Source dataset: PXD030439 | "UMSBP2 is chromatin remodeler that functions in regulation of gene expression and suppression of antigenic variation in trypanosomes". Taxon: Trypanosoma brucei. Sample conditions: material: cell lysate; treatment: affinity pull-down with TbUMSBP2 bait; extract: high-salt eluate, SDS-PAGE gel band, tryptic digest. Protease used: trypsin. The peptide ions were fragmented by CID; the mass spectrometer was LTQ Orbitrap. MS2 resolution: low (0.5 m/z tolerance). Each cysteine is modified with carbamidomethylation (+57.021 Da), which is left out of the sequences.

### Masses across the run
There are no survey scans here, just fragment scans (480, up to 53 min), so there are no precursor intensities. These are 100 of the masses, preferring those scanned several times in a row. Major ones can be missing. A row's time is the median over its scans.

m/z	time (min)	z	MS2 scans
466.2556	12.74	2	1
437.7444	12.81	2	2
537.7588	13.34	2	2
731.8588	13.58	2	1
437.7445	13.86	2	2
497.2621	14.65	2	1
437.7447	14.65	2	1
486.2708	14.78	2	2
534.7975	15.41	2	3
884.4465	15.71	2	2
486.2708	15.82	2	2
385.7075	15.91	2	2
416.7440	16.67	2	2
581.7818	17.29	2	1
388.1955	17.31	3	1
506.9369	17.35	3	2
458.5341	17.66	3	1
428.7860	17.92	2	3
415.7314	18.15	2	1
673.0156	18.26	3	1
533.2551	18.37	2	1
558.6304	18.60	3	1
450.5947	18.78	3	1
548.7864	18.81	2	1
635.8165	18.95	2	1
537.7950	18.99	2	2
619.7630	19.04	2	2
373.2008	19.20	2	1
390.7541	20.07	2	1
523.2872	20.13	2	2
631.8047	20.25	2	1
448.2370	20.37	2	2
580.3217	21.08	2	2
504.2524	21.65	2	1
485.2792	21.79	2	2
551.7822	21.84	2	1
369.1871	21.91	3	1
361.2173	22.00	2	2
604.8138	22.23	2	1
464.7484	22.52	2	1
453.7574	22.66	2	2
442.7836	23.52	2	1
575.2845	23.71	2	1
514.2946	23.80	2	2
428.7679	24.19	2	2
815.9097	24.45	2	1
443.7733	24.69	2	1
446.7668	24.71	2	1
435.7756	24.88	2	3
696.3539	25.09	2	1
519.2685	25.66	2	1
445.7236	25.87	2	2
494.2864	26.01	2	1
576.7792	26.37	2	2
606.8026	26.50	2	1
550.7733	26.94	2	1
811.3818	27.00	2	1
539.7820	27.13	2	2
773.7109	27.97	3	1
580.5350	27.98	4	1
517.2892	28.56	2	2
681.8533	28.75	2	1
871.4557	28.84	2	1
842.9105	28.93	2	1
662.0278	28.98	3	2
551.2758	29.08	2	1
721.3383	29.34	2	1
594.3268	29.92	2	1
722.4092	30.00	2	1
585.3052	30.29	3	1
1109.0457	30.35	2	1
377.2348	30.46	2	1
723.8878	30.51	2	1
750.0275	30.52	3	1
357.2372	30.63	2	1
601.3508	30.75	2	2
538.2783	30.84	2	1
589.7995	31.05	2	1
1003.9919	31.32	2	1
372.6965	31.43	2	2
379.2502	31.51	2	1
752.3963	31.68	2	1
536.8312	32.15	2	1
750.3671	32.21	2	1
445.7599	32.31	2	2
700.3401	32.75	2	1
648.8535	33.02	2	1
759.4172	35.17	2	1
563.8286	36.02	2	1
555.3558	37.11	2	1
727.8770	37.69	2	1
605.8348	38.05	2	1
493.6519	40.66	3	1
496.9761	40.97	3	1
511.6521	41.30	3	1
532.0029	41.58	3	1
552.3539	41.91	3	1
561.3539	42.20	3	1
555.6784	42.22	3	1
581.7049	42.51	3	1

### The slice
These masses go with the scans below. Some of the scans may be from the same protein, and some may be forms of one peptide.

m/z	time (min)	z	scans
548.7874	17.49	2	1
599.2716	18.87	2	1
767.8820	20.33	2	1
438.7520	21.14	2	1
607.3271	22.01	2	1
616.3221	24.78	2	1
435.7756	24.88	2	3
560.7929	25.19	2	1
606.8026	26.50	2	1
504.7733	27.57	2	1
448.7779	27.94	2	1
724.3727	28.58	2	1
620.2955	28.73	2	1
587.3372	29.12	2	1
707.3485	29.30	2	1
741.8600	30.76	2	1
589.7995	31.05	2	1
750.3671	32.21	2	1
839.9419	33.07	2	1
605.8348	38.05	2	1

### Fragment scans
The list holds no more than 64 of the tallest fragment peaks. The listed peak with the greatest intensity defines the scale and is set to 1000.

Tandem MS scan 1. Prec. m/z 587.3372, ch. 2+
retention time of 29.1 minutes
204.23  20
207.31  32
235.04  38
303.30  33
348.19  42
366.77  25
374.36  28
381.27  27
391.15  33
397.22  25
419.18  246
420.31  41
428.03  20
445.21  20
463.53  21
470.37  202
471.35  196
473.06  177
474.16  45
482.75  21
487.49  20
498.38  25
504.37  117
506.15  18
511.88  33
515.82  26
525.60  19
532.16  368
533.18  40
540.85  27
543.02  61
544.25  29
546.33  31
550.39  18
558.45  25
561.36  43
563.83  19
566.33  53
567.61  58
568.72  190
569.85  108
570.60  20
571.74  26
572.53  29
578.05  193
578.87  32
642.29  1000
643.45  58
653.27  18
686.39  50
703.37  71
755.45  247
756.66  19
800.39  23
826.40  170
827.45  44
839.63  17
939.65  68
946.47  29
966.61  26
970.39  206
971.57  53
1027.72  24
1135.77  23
Possible identities: unidentified

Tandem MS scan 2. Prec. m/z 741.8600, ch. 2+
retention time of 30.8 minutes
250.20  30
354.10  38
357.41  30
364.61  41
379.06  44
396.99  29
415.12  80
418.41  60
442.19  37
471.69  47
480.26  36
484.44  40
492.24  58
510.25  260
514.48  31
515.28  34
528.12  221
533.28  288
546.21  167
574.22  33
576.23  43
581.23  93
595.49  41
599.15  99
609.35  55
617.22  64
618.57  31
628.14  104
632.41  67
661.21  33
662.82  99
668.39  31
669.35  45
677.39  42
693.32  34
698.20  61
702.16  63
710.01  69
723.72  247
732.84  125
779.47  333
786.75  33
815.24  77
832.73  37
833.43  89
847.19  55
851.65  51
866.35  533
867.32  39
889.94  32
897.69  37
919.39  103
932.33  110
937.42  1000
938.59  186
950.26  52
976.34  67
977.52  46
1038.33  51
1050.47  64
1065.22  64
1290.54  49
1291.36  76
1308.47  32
Possible identities:
  ETTTIASFVDNER (secure, 99%)
From: Heat shock protein, putative (Tb10.389.0880, Q388X2)
Peak identities: b4-H2O (415.12); y4-H2O (515.28); b5-H2O (528.12); y4 (533.28); b5 (546.21); y10++ (576.23); b6-H2O (599.15); b6 (617.22); y5 (632.41); y12++ (677.39); parent-H2O++ (732.84); y6 (779.47); b8-H2O (833.43); y7 (866.35); y7 isotope (867.32); y8-H2O (919.39); b9-H2O (932.33); y8 (937.42); y8 isotope (938.59); b9 (950.26); y9 (1050.47); b12-H2O (1290.54); b12 (1308.47)

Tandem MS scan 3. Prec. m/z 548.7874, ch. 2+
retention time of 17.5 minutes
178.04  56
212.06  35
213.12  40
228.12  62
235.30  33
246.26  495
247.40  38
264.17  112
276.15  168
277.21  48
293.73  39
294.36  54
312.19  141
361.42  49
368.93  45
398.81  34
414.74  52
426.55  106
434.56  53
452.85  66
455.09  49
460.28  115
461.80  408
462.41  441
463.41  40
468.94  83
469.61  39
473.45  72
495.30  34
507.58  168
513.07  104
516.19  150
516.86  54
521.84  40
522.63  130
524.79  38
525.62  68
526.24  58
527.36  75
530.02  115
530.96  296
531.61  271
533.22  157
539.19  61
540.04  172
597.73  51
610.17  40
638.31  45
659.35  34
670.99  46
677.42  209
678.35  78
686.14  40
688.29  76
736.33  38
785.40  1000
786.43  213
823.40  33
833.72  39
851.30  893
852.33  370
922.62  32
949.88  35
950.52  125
Possible identities:
  SSHPVEVDVK (secure, 99%)
From: Aminopeptidase (Tb11.02.1070, Q386F5)
Peak identities: y2-H2O (228.12); y2 (246.26); b3 (312.19); y4 (460.28); y8++ (461.80); parent-H2O++ (540.04); b7 (736.33); y7 (785.40); y7 isotope (786.43); a8 (823.40); b8 (851.30); b8 isotope (852.33); y8 (922.62); b9 (950.52)

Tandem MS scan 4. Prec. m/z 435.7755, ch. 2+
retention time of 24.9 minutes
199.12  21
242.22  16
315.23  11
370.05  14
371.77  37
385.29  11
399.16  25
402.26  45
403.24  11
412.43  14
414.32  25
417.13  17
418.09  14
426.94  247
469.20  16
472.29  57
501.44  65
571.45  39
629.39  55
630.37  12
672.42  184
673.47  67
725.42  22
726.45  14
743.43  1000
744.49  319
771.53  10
Possible identities: no peptide assigned

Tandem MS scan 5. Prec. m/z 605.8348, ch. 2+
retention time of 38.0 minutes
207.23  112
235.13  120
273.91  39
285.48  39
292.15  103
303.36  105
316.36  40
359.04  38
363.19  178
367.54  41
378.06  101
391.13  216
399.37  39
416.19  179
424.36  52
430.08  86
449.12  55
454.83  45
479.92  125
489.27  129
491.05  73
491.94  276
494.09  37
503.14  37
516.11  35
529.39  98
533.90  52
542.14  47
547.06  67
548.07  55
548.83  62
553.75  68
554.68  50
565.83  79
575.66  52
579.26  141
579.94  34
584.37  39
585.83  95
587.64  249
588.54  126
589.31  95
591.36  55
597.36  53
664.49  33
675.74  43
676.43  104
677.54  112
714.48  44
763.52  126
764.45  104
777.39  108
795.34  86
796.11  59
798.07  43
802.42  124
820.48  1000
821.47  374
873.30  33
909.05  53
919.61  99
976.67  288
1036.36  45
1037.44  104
Possible identities:
  SFGVGSFLLQR (secure, 99%)
From: Retrotransposon hot spot (RHS) protein, putative (3B10.155, Q584M9)
Peak identities: a2 (207.23); b2 (235.13); b3 (292.15); y2 (303.36); a4 (363.19); b4 (391.13); y3-NH3 (399.37); y3 (416.19); b5-H2O (430.08); y4 (529.39); y5 (676.43); y6 (763.52); b8-H2O (777.39); b8 (795.34); y7-H2O (802.42); y7 (820.48); y7 isotope (821.47); y8 (919.61); y9 (976.67)

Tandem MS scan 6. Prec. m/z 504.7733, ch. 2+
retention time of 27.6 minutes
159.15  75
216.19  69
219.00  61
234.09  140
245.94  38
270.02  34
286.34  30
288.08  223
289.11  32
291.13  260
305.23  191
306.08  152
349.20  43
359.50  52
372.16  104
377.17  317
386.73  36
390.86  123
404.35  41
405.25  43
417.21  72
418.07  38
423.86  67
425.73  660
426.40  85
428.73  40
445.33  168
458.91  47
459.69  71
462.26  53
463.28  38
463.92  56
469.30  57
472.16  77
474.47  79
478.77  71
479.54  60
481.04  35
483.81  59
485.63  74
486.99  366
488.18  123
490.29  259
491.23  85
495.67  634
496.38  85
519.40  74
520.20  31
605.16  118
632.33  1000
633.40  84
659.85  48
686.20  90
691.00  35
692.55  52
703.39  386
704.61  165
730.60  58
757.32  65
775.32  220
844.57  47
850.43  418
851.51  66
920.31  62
Possible identities:
  ASFALDVASK (secure, 99%)
From: Aminopeptidase (Tb11.02.1070, Q386F5)
Peak identities: b2 (159.15); y2-H2O (216.19); y2 (234.09); b3-H2O or y3-NH3 (288.08); y3 (305.23); b3 (306.08); a4 (349.20); b4 (377.17); y4 (404.35); y8++ (425.73); a5 (462.26); y9++ (469.30); b5-H2O (472.16); b5 (490.29); b5 isotope (491.23); parent-H2O++ (495.67); b6 (605.16); y6 (632.33); y6 isotope (633.40); y7 (703.39); b8-H2O (757.32); b8 (775.32); y8 (850.43); y8 isotope (851.51)

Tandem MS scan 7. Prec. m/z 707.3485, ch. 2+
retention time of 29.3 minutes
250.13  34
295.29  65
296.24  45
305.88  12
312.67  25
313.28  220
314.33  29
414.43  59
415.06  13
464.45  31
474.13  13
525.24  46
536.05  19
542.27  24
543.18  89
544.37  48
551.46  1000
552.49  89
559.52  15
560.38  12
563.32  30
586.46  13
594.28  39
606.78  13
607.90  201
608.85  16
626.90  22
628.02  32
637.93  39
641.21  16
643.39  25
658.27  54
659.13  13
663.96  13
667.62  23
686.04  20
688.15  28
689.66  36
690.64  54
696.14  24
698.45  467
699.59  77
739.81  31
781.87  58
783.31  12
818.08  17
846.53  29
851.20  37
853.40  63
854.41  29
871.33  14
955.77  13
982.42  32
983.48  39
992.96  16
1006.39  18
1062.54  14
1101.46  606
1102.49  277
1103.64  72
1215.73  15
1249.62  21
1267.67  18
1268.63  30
Possible identities:
  QAIPCWDEPAVK (secure, 99%)
From: Aminopeptidase (Tb11.02.1070, Q386F5)
Peak identities: b3-H2O (295.29); b3 (313.28); y4 (414.43); y5-H2O (525.24); y5 (543.18); y9++ (551.46); y10++ (607.90); y11++ (643.39); y6 (658.27); y6 isotope (659.13); parent-H2O++ (698.45); b7-H2O (853.40); b8-H2O (982.42); b8-NH3 (983.48); y9 (1101.46); y9 isotope (1102.49); b11-H2O (1249.62); y11-NH3 (1268.63)

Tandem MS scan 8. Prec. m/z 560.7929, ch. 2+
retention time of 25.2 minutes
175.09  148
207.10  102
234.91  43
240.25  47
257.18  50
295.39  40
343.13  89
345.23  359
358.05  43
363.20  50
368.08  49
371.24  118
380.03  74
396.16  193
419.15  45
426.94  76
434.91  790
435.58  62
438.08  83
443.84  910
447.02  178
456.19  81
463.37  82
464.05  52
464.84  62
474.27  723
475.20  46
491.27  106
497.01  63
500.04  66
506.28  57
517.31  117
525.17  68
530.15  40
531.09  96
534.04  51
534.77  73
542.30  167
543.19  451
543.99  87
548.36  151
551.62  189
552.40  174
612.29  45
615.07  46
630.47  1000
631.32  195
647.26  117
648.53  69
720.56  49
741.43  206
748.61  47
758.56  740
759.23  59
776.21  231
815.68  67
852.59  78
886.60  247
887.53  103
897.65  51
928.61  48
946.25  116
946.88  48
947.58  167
Possible identities:
  SFQQGVEGLR (secure, 99%)
From: Aminopeptidase (Tb11.02.1070, Q386F5)
Peak identities: y1 (175.09); a2 (207.10); y3 (345.23); b3 (363.20); y8-H2O++ (434.91); y8++ (443.84); y4-H2O (456.19); a4 (463.37); y4 (474.27); y4 isotope (475.20); b4 (491.27); y9++ (517.31); b5-H2O (530.15); b5-NH3 (531.09); b5 (548.36); parent-H2O++ (551.62); y6-H2O (612.29); y6 (630.47); y6 isotope (631.32); b6 (647.26); y7-NH3 (741.43); y7 (758.56); b7-NH3 (759.23); b7 (776.21); y8 (886.60); y8 isotope (887.53); b9 (946.25)

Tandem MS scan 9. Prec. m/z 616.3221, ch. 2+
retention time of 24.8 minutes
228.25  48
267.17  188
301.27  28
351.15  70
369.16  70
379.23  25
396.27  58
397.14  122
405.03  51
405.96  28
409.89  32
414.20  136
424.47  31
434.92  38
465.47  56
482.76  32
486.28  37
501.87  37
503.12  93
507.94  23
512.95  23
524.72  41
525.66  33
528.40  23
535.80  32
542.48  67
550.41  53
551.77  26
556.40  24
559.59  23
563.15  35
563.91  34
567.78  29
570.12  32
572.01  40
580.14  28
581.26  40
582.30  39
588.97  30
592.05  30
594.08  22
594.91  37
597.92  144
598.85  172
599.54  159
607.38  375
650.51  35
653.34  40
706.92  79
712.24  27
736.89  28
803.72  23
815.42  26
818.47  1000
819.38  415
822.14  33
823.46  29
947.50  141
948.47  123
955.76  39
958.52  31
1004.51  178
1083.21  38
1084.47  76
Possible identities:
  LNGEPAFQEVK (secure, 99%)
From: Aminopeptidase (Tb11.02.1070, Q386F5)
Peak identities: b3-H2O (267.17); b4-H2O (396.27); b4-NH3 (397.14); b4 (414.20); y4-NH3 (486.28); y4 or y9++ (503.12); parent-H2O++ (607.38); y7 (818.47); y7 isotope (819.38); y8 (947.50); a9 (958.52); y9 (1004.51)

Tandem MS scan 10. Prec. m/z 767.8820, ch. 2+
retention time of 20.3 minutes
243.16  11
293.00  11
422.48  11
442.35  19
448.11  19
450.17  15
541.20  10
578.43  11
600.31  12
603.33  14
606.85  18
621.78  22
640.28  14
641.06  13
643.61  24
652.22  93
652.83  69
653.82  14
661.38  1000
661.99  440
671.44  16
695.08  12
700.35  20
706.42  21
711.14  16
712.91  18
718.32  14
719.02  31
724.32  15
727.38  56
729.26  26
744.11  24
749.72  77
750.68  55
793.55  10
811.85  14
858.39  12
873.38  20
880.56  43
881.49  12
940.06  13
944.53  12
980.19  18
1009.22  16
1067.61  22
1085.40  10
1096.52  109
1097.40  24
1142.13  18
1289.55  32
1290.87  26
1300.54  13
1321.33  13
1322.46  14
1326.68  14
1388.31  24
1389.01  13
Possible identities:
  VNPQSESSQQGFVK (secure, 99%)
From: Argonaute-like protein (Tb10.406.0020, Q389P5)
Peak identities: y12-H2O++ (652.22); y12++ (661.38); y6 (706.42); y8 (880.56); y8 isotope (881.49); b10-H2O (1067.61); y10 (1096.52); y10 isotope (1097.40); b12 (1289.55)

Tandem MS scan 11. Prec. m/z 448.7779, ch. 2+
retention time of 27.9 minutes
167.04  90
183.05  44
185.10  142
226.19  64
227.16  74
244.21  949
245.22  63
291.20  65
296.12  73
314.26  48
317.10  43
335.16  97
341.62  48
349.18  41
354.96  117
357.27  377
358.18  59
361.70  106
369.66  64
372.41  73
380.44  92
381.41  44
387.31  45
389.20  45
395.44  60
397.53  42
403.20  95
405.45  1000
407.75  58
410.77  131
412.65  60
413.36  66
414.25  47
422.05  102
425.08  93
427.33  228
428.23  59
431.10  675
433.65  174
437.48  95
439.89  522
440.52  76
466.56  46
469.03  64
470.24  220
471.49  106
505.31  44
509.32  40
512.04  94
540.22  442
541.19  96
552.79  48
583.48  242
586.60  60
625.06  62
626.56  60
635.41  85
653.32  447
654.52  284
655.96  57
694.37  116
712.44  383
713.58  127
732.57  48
Possible identities:
  SPEILIPK (secure, 99%)
From: Argonaute-like protein (Tb10.406.0020, Q389P5)
Peak identities: b2-H2O (167.04); b2 (185.10); y2-H2O (226.19); y2 (244.21); b3-H2O (296.12); b3 (314.26); y3 (357.27); y3 isotope (358.18); y7++ (405.45); b4 (427.33); b4 isotope (428.23); parent-H2O++ (439.89); y4 (470.24); b5 (540.22); b5 isotope (541.19); y5 (583.48); b6-H2O (635.41); b6 (653.32); y6-H2O (694.37); y6 (712.44); y6 isotope (713.58); b7-H2O (732.57)

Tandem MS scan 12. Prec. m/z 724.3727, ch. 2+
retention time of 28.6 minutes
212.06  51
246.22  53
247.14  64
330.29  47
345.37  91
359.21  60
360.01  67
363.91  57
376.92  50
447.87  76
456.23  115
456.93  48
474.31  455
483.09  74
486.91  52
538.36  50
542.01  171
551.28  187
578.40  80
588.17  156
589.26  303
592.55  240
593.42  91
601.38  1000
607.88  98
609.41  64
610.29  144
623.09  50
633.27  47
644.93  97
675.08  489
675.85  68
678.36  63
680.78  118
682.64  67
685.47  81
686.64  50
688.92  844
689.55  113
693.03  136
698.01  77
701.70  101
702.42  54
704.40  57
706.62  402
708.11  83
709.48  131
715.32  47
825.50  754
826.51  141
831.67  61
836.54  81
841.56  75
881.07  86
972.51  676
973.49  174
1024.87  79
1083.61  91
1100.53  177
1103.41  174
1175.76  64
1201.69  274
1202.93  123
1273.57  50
Possible identities:
  VFTQFVHDEVAR (secure, 99%)
From: Aminopeptidase (Tb11.02.1070, Q386F5)
Peak identities: y2 (246.22); b2 (247.14); b3-H2O (330.29); y3 (345.37); y6++ (363.91); y4-H2O (456.23); y4 (474.31); y8++ (486.91); y9-H2O++ (542.01); y9++ (551.28); y5 (589.26); y10-H2O++ (592.55); y10++ (601.38); y11++ (675.08); b6-H2O (704.40); y6-NH3 (709.48); parent-H2O++ (715.32); y7 (825.50); y7 isotope (826.51); b7-H2O (841.56); y8 (972.51); y8 isotope (973.49); y9-NH3 (1083.61); y9 (1100.53); b9 (1103.41); y10 (1201.69); b11 (1273.57)

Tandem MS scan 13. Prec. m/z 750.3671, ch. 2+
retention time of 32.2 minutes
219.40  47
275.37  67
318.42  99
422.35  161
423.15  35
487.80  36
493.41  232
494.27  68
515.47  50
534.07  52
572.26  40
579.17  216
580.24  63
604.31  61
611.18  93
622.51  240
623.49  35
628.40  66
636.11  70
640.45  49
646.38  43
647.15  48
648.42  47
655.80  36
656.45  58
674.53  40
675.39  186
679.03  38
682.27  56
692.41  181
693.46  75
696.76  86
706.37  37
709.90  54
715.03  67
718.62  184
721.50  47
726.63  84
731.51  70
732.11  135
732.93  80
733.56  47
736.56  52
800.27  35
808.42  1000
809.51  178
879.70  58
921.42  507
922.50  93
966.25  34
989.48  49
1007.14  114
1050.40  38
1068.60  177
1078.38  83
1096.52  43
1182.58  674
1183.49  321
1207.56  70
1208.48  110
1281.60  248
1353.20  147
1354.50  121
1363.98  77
Possible identities:
  M(+15.99)AVNFIGEEAFQK (secure, 99%)
From: Aminopeptidase (Tb11.02.1070, Q386F5)
Peak identities: y2 (275.37); b3 (318.42); y3 (422.35); y3 isotope (423.15); y4 (493.41); y4 isotope (494.27); b5 (579.17); b5 isotope (580.24); y5-H2O (604.31); y5 (622.51); y5 isotope (623.49); b6-H2O (674.53); b6-NH3 (675.39); b6 (692.41); b6 isotope (693.46); b7-H2O (731.51); y7 (808.42); y7 isotope (809.51); y8 (921.42); y8 isotope (922.50); b9-H2O (989.48); y9 (1068.60); b10 (1078.38); y10 (1182.58); y10 isotope (1183.49); b11-H2O (1207.56); b11-NH3 (1208.48); y11 (1281.60)

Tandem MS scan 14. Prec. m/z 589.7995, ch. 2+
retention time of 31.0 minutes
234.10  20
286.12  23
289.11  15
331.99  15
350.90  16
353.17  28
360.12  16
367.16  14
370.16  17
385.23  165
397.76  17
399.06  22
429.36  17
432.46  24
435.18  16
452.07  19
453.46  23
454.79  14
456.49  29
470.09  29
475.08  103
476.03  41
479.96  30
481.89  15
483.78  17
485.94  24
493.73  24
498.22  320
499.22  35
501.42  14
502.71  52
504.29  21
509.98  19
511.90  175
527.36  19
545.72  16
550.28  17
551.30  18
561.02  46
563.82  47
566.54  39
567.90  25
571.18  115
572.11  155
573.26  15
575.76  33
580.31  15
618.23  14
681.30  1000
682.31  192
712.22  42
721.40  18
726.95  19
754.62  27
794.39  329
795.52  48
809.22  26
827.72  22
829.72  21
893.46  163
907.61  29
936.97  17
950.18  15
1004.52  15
Possible identities:
  GVEVLPM(+15.99)FDR (secure, 98%)
From: Phosphodiesterase (Tb09.160.3590, Q38F46)
Peak identities: b3 (286.12); b4 (385.23); b5 (498.22); b5 isotope (499.22); y8++ (511.90); y5 (681.30); y5 isotope (682.31); y6 (794.39); y6 isotope (795.52); y7 (893.46)

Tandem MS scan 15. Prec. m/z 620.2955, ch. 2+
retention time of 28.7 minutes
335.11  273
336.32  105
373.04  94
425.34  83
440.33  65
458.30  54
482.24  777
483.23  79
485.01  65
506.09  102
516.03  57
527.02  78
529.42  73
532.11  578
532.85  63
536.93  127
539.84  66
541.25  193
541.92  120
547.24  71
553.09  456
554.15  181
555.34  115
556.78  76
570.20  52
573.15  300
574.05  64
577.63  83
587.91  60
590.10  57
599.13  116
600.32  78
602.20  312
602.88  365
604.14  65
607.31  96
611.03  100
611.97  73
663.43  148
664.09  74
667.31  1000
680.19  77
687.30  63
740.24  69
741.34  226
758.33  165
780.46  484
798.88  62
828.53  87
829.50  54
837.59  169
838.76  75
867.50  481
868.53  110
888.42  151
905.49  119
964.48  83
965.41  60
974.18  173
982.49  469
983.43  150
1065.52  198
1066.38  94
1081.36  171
Possible identities:
  SAVDSLNAFCR (secure, 99%)
From: Aminopeptidase (Tb11.02.1070, Q386F5)
Peak identities: y2 (335.11); b4 (373.04); y3 (482.24); y3 isotope (483.23); y9++ (541.25); y4 (553.09); y4 isotope (554.15); b6 (573.15); b6 isotope (574.05); y5 (667.31); b7 (687.30); b8-H2O (740.24); b8-NH3 (741.34); b8 (758.33); y6 (780.46); y7 (867.50); y7 isotope (868.53); b9-NH3 (888.42); b9 (905.49); y8-H2O (964.48); y8 (982.49); y8 isotope (983.43); b10 (1065.52); b10 isotope (1066.38); y9 (1081.36)

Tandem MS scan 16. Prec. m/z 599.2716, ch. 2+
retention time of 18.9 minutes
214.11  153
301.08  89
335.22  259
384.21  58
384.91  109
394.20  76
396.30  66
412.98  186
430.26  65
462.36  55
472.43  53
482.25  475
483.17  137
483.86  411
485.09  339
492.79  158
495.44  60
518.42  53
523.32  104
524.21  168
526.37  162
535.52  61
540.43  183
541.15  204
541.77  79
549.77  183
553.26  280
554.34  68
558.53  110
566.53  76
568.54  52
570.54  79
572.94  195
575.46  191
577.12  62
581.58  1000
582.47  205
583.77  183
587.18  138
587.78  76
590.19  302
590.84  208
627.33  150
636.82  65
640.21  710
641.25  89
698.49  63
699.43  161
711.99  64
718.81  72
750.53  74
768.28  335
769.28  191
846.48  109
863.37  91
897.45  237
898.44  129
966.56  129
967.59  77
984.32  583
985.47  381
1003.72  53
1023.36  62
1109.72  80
Possible identities:
  VNSEQSAFCR (secure, 99%)
From: Aminopeptidase (Tb11.02.1070, Q386F5)
Peak identities: b2 (214.11); b3 (301.08); y2 (335.22); y6++ (384.91); b4-NH3 (412.98); b4 (430.26); y3 (482.25); y3 isotope (483.17); y8-H2O++ (483.86); y8++ (492.79); y9++ (549.77); y4 (553.26); y4 isotope (554.34); parent-H2O++ (590.19); b6-H2O (627.33); y5 (640.21); y5 isotope (641.25); b7-H2O (698.49); b7-NH3 (699.43); y6-H2O (750.53); y6 (768.28); y6 isotope (769.28); b8-NH3 (846.48); b8 (863.37); y7 (897.45); y7 isotope (898.44); y8 (984.32); y8 isotope (985.47); b9 (1023.36)

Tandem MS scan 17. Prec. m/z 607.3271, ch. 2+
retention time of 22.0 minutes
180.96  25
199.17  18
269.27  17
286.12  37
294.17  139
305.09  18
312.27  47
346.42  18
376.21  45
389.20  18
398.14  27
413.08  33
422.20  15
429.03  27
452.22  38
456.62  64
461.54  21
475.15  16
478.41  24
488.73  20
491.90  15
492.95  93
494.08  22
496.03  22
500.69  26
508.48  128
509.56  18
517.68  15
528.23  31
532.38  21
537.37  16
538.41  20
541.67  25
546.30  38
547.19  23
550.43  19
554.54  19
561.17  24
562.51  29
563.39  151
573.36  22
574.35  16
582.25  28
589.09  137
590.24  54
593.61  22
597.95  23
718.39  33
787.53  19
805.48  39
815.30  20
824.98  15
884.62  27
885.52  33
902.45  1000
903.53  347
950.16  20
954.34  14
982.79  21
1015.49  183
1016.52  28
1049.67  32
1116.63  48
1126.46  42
Possible identities:
  PTLPSDAANTVK (secure, 99%)
From: Aminopeptidase (Tb03.48K5.390, Q582Q6)
Peak identities: b2 (199.17); b3-H2O (294.17); b3 (312.27); b5-H2O (478.41); y10++ (508.48); y5 (532.38); y7 (718.39); y8 (805.48); y9-NH3 (885.52); y9 (902.45); y9 isotope (903.53); y10 (1015.49); y10 isotope (1016.52); b11-H2O (1049.67); y11 (1116.63)

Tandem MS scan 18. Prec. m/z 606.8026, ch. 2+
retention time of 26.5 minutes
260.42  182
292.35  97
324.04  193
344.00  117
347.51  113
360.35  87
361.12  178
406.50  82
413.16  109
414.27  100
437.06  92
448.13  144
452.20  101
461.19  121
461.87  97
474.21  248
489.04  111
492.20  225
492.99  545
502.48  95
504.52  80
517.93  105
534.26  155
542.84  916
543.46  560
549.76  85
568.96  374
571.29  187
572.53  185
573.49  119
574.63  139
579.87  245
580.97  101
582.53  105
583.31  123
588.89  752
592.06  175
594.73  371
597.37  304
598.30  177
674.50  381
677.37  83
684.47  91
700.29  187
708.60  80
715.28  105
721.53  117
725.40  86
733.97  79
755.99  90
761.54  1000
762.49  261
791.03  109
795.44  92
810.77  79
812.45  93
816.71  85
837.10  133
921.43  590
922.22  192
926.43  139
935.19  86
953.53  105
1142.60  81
Possible identities:
  AGYCSTVDVLK (secure, 99%)
From: Aminopeptidase (Tb11.02.1070, Q386F5)
Peak identities: y2 (260.42); b3 (292.35); b4 (452.20); y4 (474.21); y9++ (542.84); parent-H2O++ (597.37); y6 (674.50); y7 (761.54); y7 isotope (762.49); y8 (921.43); b9 (953.53)

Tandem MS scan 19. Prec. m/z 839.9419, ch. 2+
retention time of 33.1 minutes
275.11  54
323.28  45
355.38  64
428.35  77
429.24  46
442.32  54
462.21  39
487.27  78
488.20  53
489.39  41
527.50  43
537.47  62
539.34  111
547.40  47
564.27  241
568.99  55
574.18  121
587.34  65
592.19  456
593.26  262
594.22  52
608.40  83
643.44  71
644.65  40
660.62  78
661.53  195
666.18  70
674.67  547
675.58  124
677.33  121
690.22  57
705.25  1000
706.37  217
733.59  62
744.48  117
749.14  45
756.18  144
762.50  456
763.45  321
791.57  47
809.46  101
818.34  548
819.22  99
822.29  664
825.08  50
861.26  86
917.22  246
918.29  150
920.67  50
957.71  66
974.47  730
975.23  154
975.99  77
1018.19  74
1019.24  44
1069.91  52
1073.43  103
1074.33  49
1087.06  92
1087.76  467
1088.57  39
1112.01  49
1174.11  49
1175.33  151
Possible identities:
  (-17.03)-QGYPYLIVTSSPDKK (secure, 99%)
From: Aminopeptidase (Tb11.02.1070, Q386F5)
Peak identities: y2 (275.11); y4 (487.27); a5 (564.27); y5 or b5-H2O (574.18); b5 (592.19); y6 (661.53); y12++ (674.67); a6 (677.33); b6 (705.25); b6 isotope (706.37); y13++ (756.18); y7 (762.50); b7 (818.34); b7 isotope (819.22); y8 (861.26); b8 (917.22); b8 isotope (918.29); y9 (974.47); y10 (1087.76)

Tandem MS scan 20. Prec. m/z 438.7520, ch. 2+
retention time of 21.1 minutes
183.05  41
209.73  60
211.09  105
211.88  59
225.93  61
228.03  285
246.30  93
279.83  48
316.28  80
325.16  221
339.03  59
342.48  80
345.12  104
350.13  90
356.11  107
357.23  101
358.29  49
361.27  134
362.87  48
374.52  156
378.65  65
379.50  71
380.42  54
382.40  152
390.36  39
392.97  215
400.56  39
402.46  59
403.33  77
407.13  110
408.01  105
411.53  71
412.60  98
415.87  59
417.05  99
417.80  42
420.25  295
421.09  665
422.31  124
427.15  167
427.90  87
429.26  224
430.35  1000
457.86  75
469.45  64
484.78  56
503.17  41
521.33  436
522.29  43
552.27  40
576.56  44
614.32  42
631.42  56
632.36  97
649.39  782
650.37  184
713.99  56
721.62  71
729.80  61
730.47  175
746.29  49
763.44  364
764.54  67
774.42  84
Possible identities:
  INQFQVK (secure, 98%)
From: Retrotransposon hot spot (RHS) protein, putative (3B10.155, Q584M9)
Peak identities: b2-NH3 (211.09); b2 (228.03); y2 (246.30); y5++ (325.16); b3 (356.11); y6++ (382.40); b4 (503.17); y4 (521.33); y4 isotope (522.29); b5-NH3 (614.32); y5-NH3 (632.36); y5 (649.39); y5 isotope (650.37); b6 (730.47); y6 (763.44); y6 isotope (764.54)

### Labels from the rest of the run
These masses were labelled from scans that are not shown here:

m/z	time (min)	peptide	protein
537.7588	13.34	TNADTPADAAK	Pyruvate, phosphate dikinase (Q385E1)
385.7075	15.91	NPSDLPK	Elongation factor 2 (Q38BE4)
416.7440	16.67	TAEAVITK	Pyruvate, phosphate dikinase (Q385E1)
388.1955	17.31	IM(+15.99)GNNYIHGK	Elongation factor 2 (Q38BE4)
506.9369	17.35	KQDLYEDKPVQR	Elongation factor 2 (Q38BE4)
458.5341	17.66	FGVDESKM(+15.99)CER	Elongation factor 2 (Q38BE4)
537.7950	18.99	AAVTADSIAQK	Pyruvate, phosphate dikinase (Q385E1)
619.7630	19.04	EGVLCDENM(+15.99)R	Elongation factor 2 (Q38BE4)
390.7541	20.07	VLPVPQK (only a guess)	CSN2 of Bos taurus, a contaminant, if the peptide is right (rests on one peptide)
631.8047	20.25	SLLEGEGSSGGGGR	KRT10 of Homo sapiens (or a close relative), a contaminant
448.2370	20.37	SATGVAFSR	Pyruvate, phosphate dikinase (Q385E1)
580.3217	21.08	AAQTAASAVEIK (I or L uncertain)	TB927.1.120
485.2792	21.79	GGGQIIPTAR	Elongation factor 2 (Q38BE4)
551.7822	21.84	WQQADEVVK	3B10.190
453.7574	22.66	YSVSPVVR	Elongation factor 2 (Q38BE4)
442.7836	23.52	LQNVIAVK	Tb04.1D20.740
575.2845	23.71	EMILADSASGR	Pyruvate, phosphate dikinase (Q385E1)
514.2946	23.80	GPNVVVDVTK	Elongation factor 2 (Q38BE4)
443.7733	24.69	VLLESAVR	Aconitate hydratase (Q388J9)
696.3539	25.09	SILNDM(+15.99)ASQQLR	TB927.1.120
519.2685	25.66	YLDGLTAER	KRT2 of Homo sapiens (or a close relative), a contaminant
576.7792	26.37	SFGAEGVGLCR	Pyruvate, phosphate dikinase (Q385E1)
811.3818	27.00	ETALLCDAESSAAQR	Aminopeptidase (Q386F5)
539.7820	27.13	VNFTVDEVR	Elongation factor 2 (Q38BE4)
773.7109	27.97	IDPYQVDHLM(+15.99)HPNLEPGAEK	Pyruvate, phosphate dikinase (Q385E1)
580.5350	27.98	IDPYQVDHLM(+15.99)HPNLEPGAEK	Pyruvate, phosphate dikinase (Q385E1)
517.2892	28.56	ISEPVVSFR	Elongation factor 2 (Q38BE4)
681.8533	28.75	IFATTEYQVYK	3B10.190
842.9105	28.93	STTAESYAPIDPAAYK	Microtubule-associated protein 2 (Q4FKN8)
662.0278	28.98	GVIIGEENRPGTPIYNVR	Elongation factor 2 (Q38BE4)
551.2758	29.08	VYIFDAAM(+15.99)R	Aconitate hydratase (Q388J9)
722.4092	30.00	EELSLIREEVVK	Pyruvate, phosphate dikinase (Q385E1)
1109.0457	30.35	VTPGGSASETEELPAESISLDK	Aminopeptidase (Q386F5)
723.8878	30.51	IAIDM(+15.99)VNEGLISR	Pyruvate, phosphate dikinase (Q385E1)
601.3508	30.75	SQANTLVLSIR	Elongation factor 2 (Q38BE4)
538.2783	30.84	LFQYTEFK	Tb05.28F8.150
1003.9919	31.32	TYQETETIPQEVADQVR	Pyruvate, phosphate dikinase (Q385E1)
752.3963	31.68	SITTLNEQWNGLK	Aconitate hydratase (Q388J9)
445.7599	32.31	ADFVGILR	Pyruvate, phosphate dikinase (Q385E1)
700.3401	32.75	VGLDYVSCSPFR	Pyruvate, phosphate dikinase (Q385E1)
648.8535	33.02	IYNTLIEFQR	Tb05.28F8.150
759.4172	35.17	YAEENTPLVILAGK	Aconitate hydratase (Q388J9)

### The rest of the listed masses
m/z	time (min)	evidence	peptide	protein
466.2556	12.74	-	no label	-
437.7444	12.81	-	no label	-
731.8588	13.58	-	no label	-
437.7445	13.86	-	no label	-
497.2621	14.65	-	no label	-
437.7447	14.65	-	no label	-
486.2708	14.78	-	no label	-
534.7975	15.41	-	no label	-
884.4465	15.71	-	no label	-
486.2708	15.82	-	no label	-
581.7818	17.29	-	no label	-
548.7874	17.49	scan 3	SSHPVEVDVK	Aminopeptidase (Q386F5)
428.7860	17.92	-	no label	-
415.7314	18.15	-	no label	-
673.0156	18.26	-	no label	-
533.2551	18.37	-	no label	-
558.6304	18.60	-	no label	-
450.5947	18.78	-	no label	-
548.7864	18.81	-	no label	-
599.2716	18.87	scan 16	VNSEQSAFCR	Aminopeptidase (Q386F5)
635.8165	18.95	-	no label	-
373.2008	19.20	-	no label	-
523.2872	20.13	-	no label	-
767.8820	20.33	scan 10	VNPQSESSQQGFVK	Argonaute-like protein (Q389P5)
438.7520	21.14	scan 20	INQFQVK	3B10.155
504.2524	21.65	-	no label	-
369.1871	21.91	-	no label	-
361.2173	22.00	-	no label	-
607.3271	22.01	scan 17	PTLPSDAANTVK	Tb03.48K5.390
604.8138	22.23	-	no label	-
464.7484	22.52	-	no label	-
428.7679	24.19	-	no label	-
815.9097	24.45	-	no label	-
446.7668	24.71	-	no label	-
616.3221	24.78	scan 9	LNGEPAFQEVK	Aminopeptidase (Q386F5)
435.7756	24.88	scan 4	no label	-
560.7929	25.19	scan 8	SFQQGVEGLR	Aminopeptidase (Q386F5)
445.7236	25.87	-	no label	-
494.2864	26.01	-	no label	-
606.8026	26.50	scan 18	AGYCSTVDVLK	Aminopeptidase (Q386F5)
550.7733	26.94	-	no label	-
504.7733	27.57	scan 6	ASFALDVASK	Aminopeptidase (Q386F5)
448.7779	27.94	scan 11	SPEILIPK	Argonaute-like protein (Q389P5)
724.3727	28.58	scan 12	VFTQFVHDEVAR	Aminopeptidase (Q386F5)
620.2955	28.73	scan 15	SAVDSLNAFCR	Aminopeptidase (Q386F5)
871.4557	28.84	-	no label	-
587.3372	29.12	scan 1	no label	-
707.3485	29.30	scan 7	QAIPCWDEPAVK	Aminopeptidase (Q386F5)
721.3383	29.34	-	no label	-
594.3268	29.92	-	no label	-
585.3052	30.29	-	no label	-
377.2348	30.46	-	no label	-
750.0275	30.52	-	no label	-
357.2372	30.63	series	likely a PEG-type polymer or detergent, in a series 44.026 Da apart in neutral mass	-
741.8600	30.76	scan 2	ETTTIASFVDNER	Heat shock protein, putative (Q388X2)
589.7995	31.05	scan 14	GVEVLPM(+15.99)FDR	Phosphodiesterase (Q38F46)
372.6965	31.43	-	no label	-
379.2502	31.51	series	likely a PEG-type polymer or detergent, in a series 44.026 Da apart in neutral mass	-
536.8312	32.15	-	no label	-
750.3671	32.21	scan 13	M(+15.99)AVNFIGEEAFQK	Aminopeptidase (Q386F5)
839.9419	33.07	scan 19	(-17.03)-QGYPYLIVTSSPDKK	Aminopeptidase (Q386F5)
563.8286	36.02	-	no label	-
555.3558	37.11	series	likely a PEG-type polymer or detergent, in a series 44.026 Da apart in neutral mass	-
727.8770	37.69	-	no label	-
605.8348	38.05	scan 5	SFGVGSFLLQR	3B10.155
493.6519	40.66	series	likely a PEG-type polymer or detergent, in a series 44.026 Da apart in neutral mass	-
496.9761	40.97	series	likely a PEG-type polymer or detergent, in a series 44.026 Da apart in neutral mass	-
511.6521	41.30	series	likely a PEG-type polymer or detergent, in a series 44.026 Da apart in neutral mass	-
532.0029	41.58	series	likely a PEG-type polymer or detergent, in a series 44.026 Da apart in neutral mass	-
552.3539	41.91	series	likely a PEG-type polymer or detergent, in a series 44.026 Da apart in neutral mass	-
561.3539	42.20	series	likely a PEG-type polymer or detergent, in a series 44.026 Da apart in neutral mass	-
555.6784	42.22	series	likely a PEG-type polymer or detergent, in a series 44.026 Da apart in neutral mass	-
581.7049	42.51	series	likely a PEG-type polymer or detergent, in a series 44.026 Da apart in neutral mass	-

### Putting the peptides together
- Scans 3, 6, 7, 8, 9, 12, 13, 15, 16, 18 and 19: 11 peptides of Aminopeptidase (Tb11.02.1070, Q386F5). These scans cover residues 143-154, 242-251, 358-369, 378-387, 410-422, 464-478, 537-546, 585-595, 629-639, 711-721 and 840-849 of its 871 residues.
- Scans 5 and 20: 2 peptides of Retrotransposon hot spot (RHS) protein, putative (3B10.155, Q584M9). These scans cover residues 307-317 and 760-766 of its 789 residues.
- Scans 10 and 11: 2 peptides of Argonaute-like protein (Tb10.406.0020, Q389P5). These scans cover residues 463-470 and 477-490 of its 903 residues.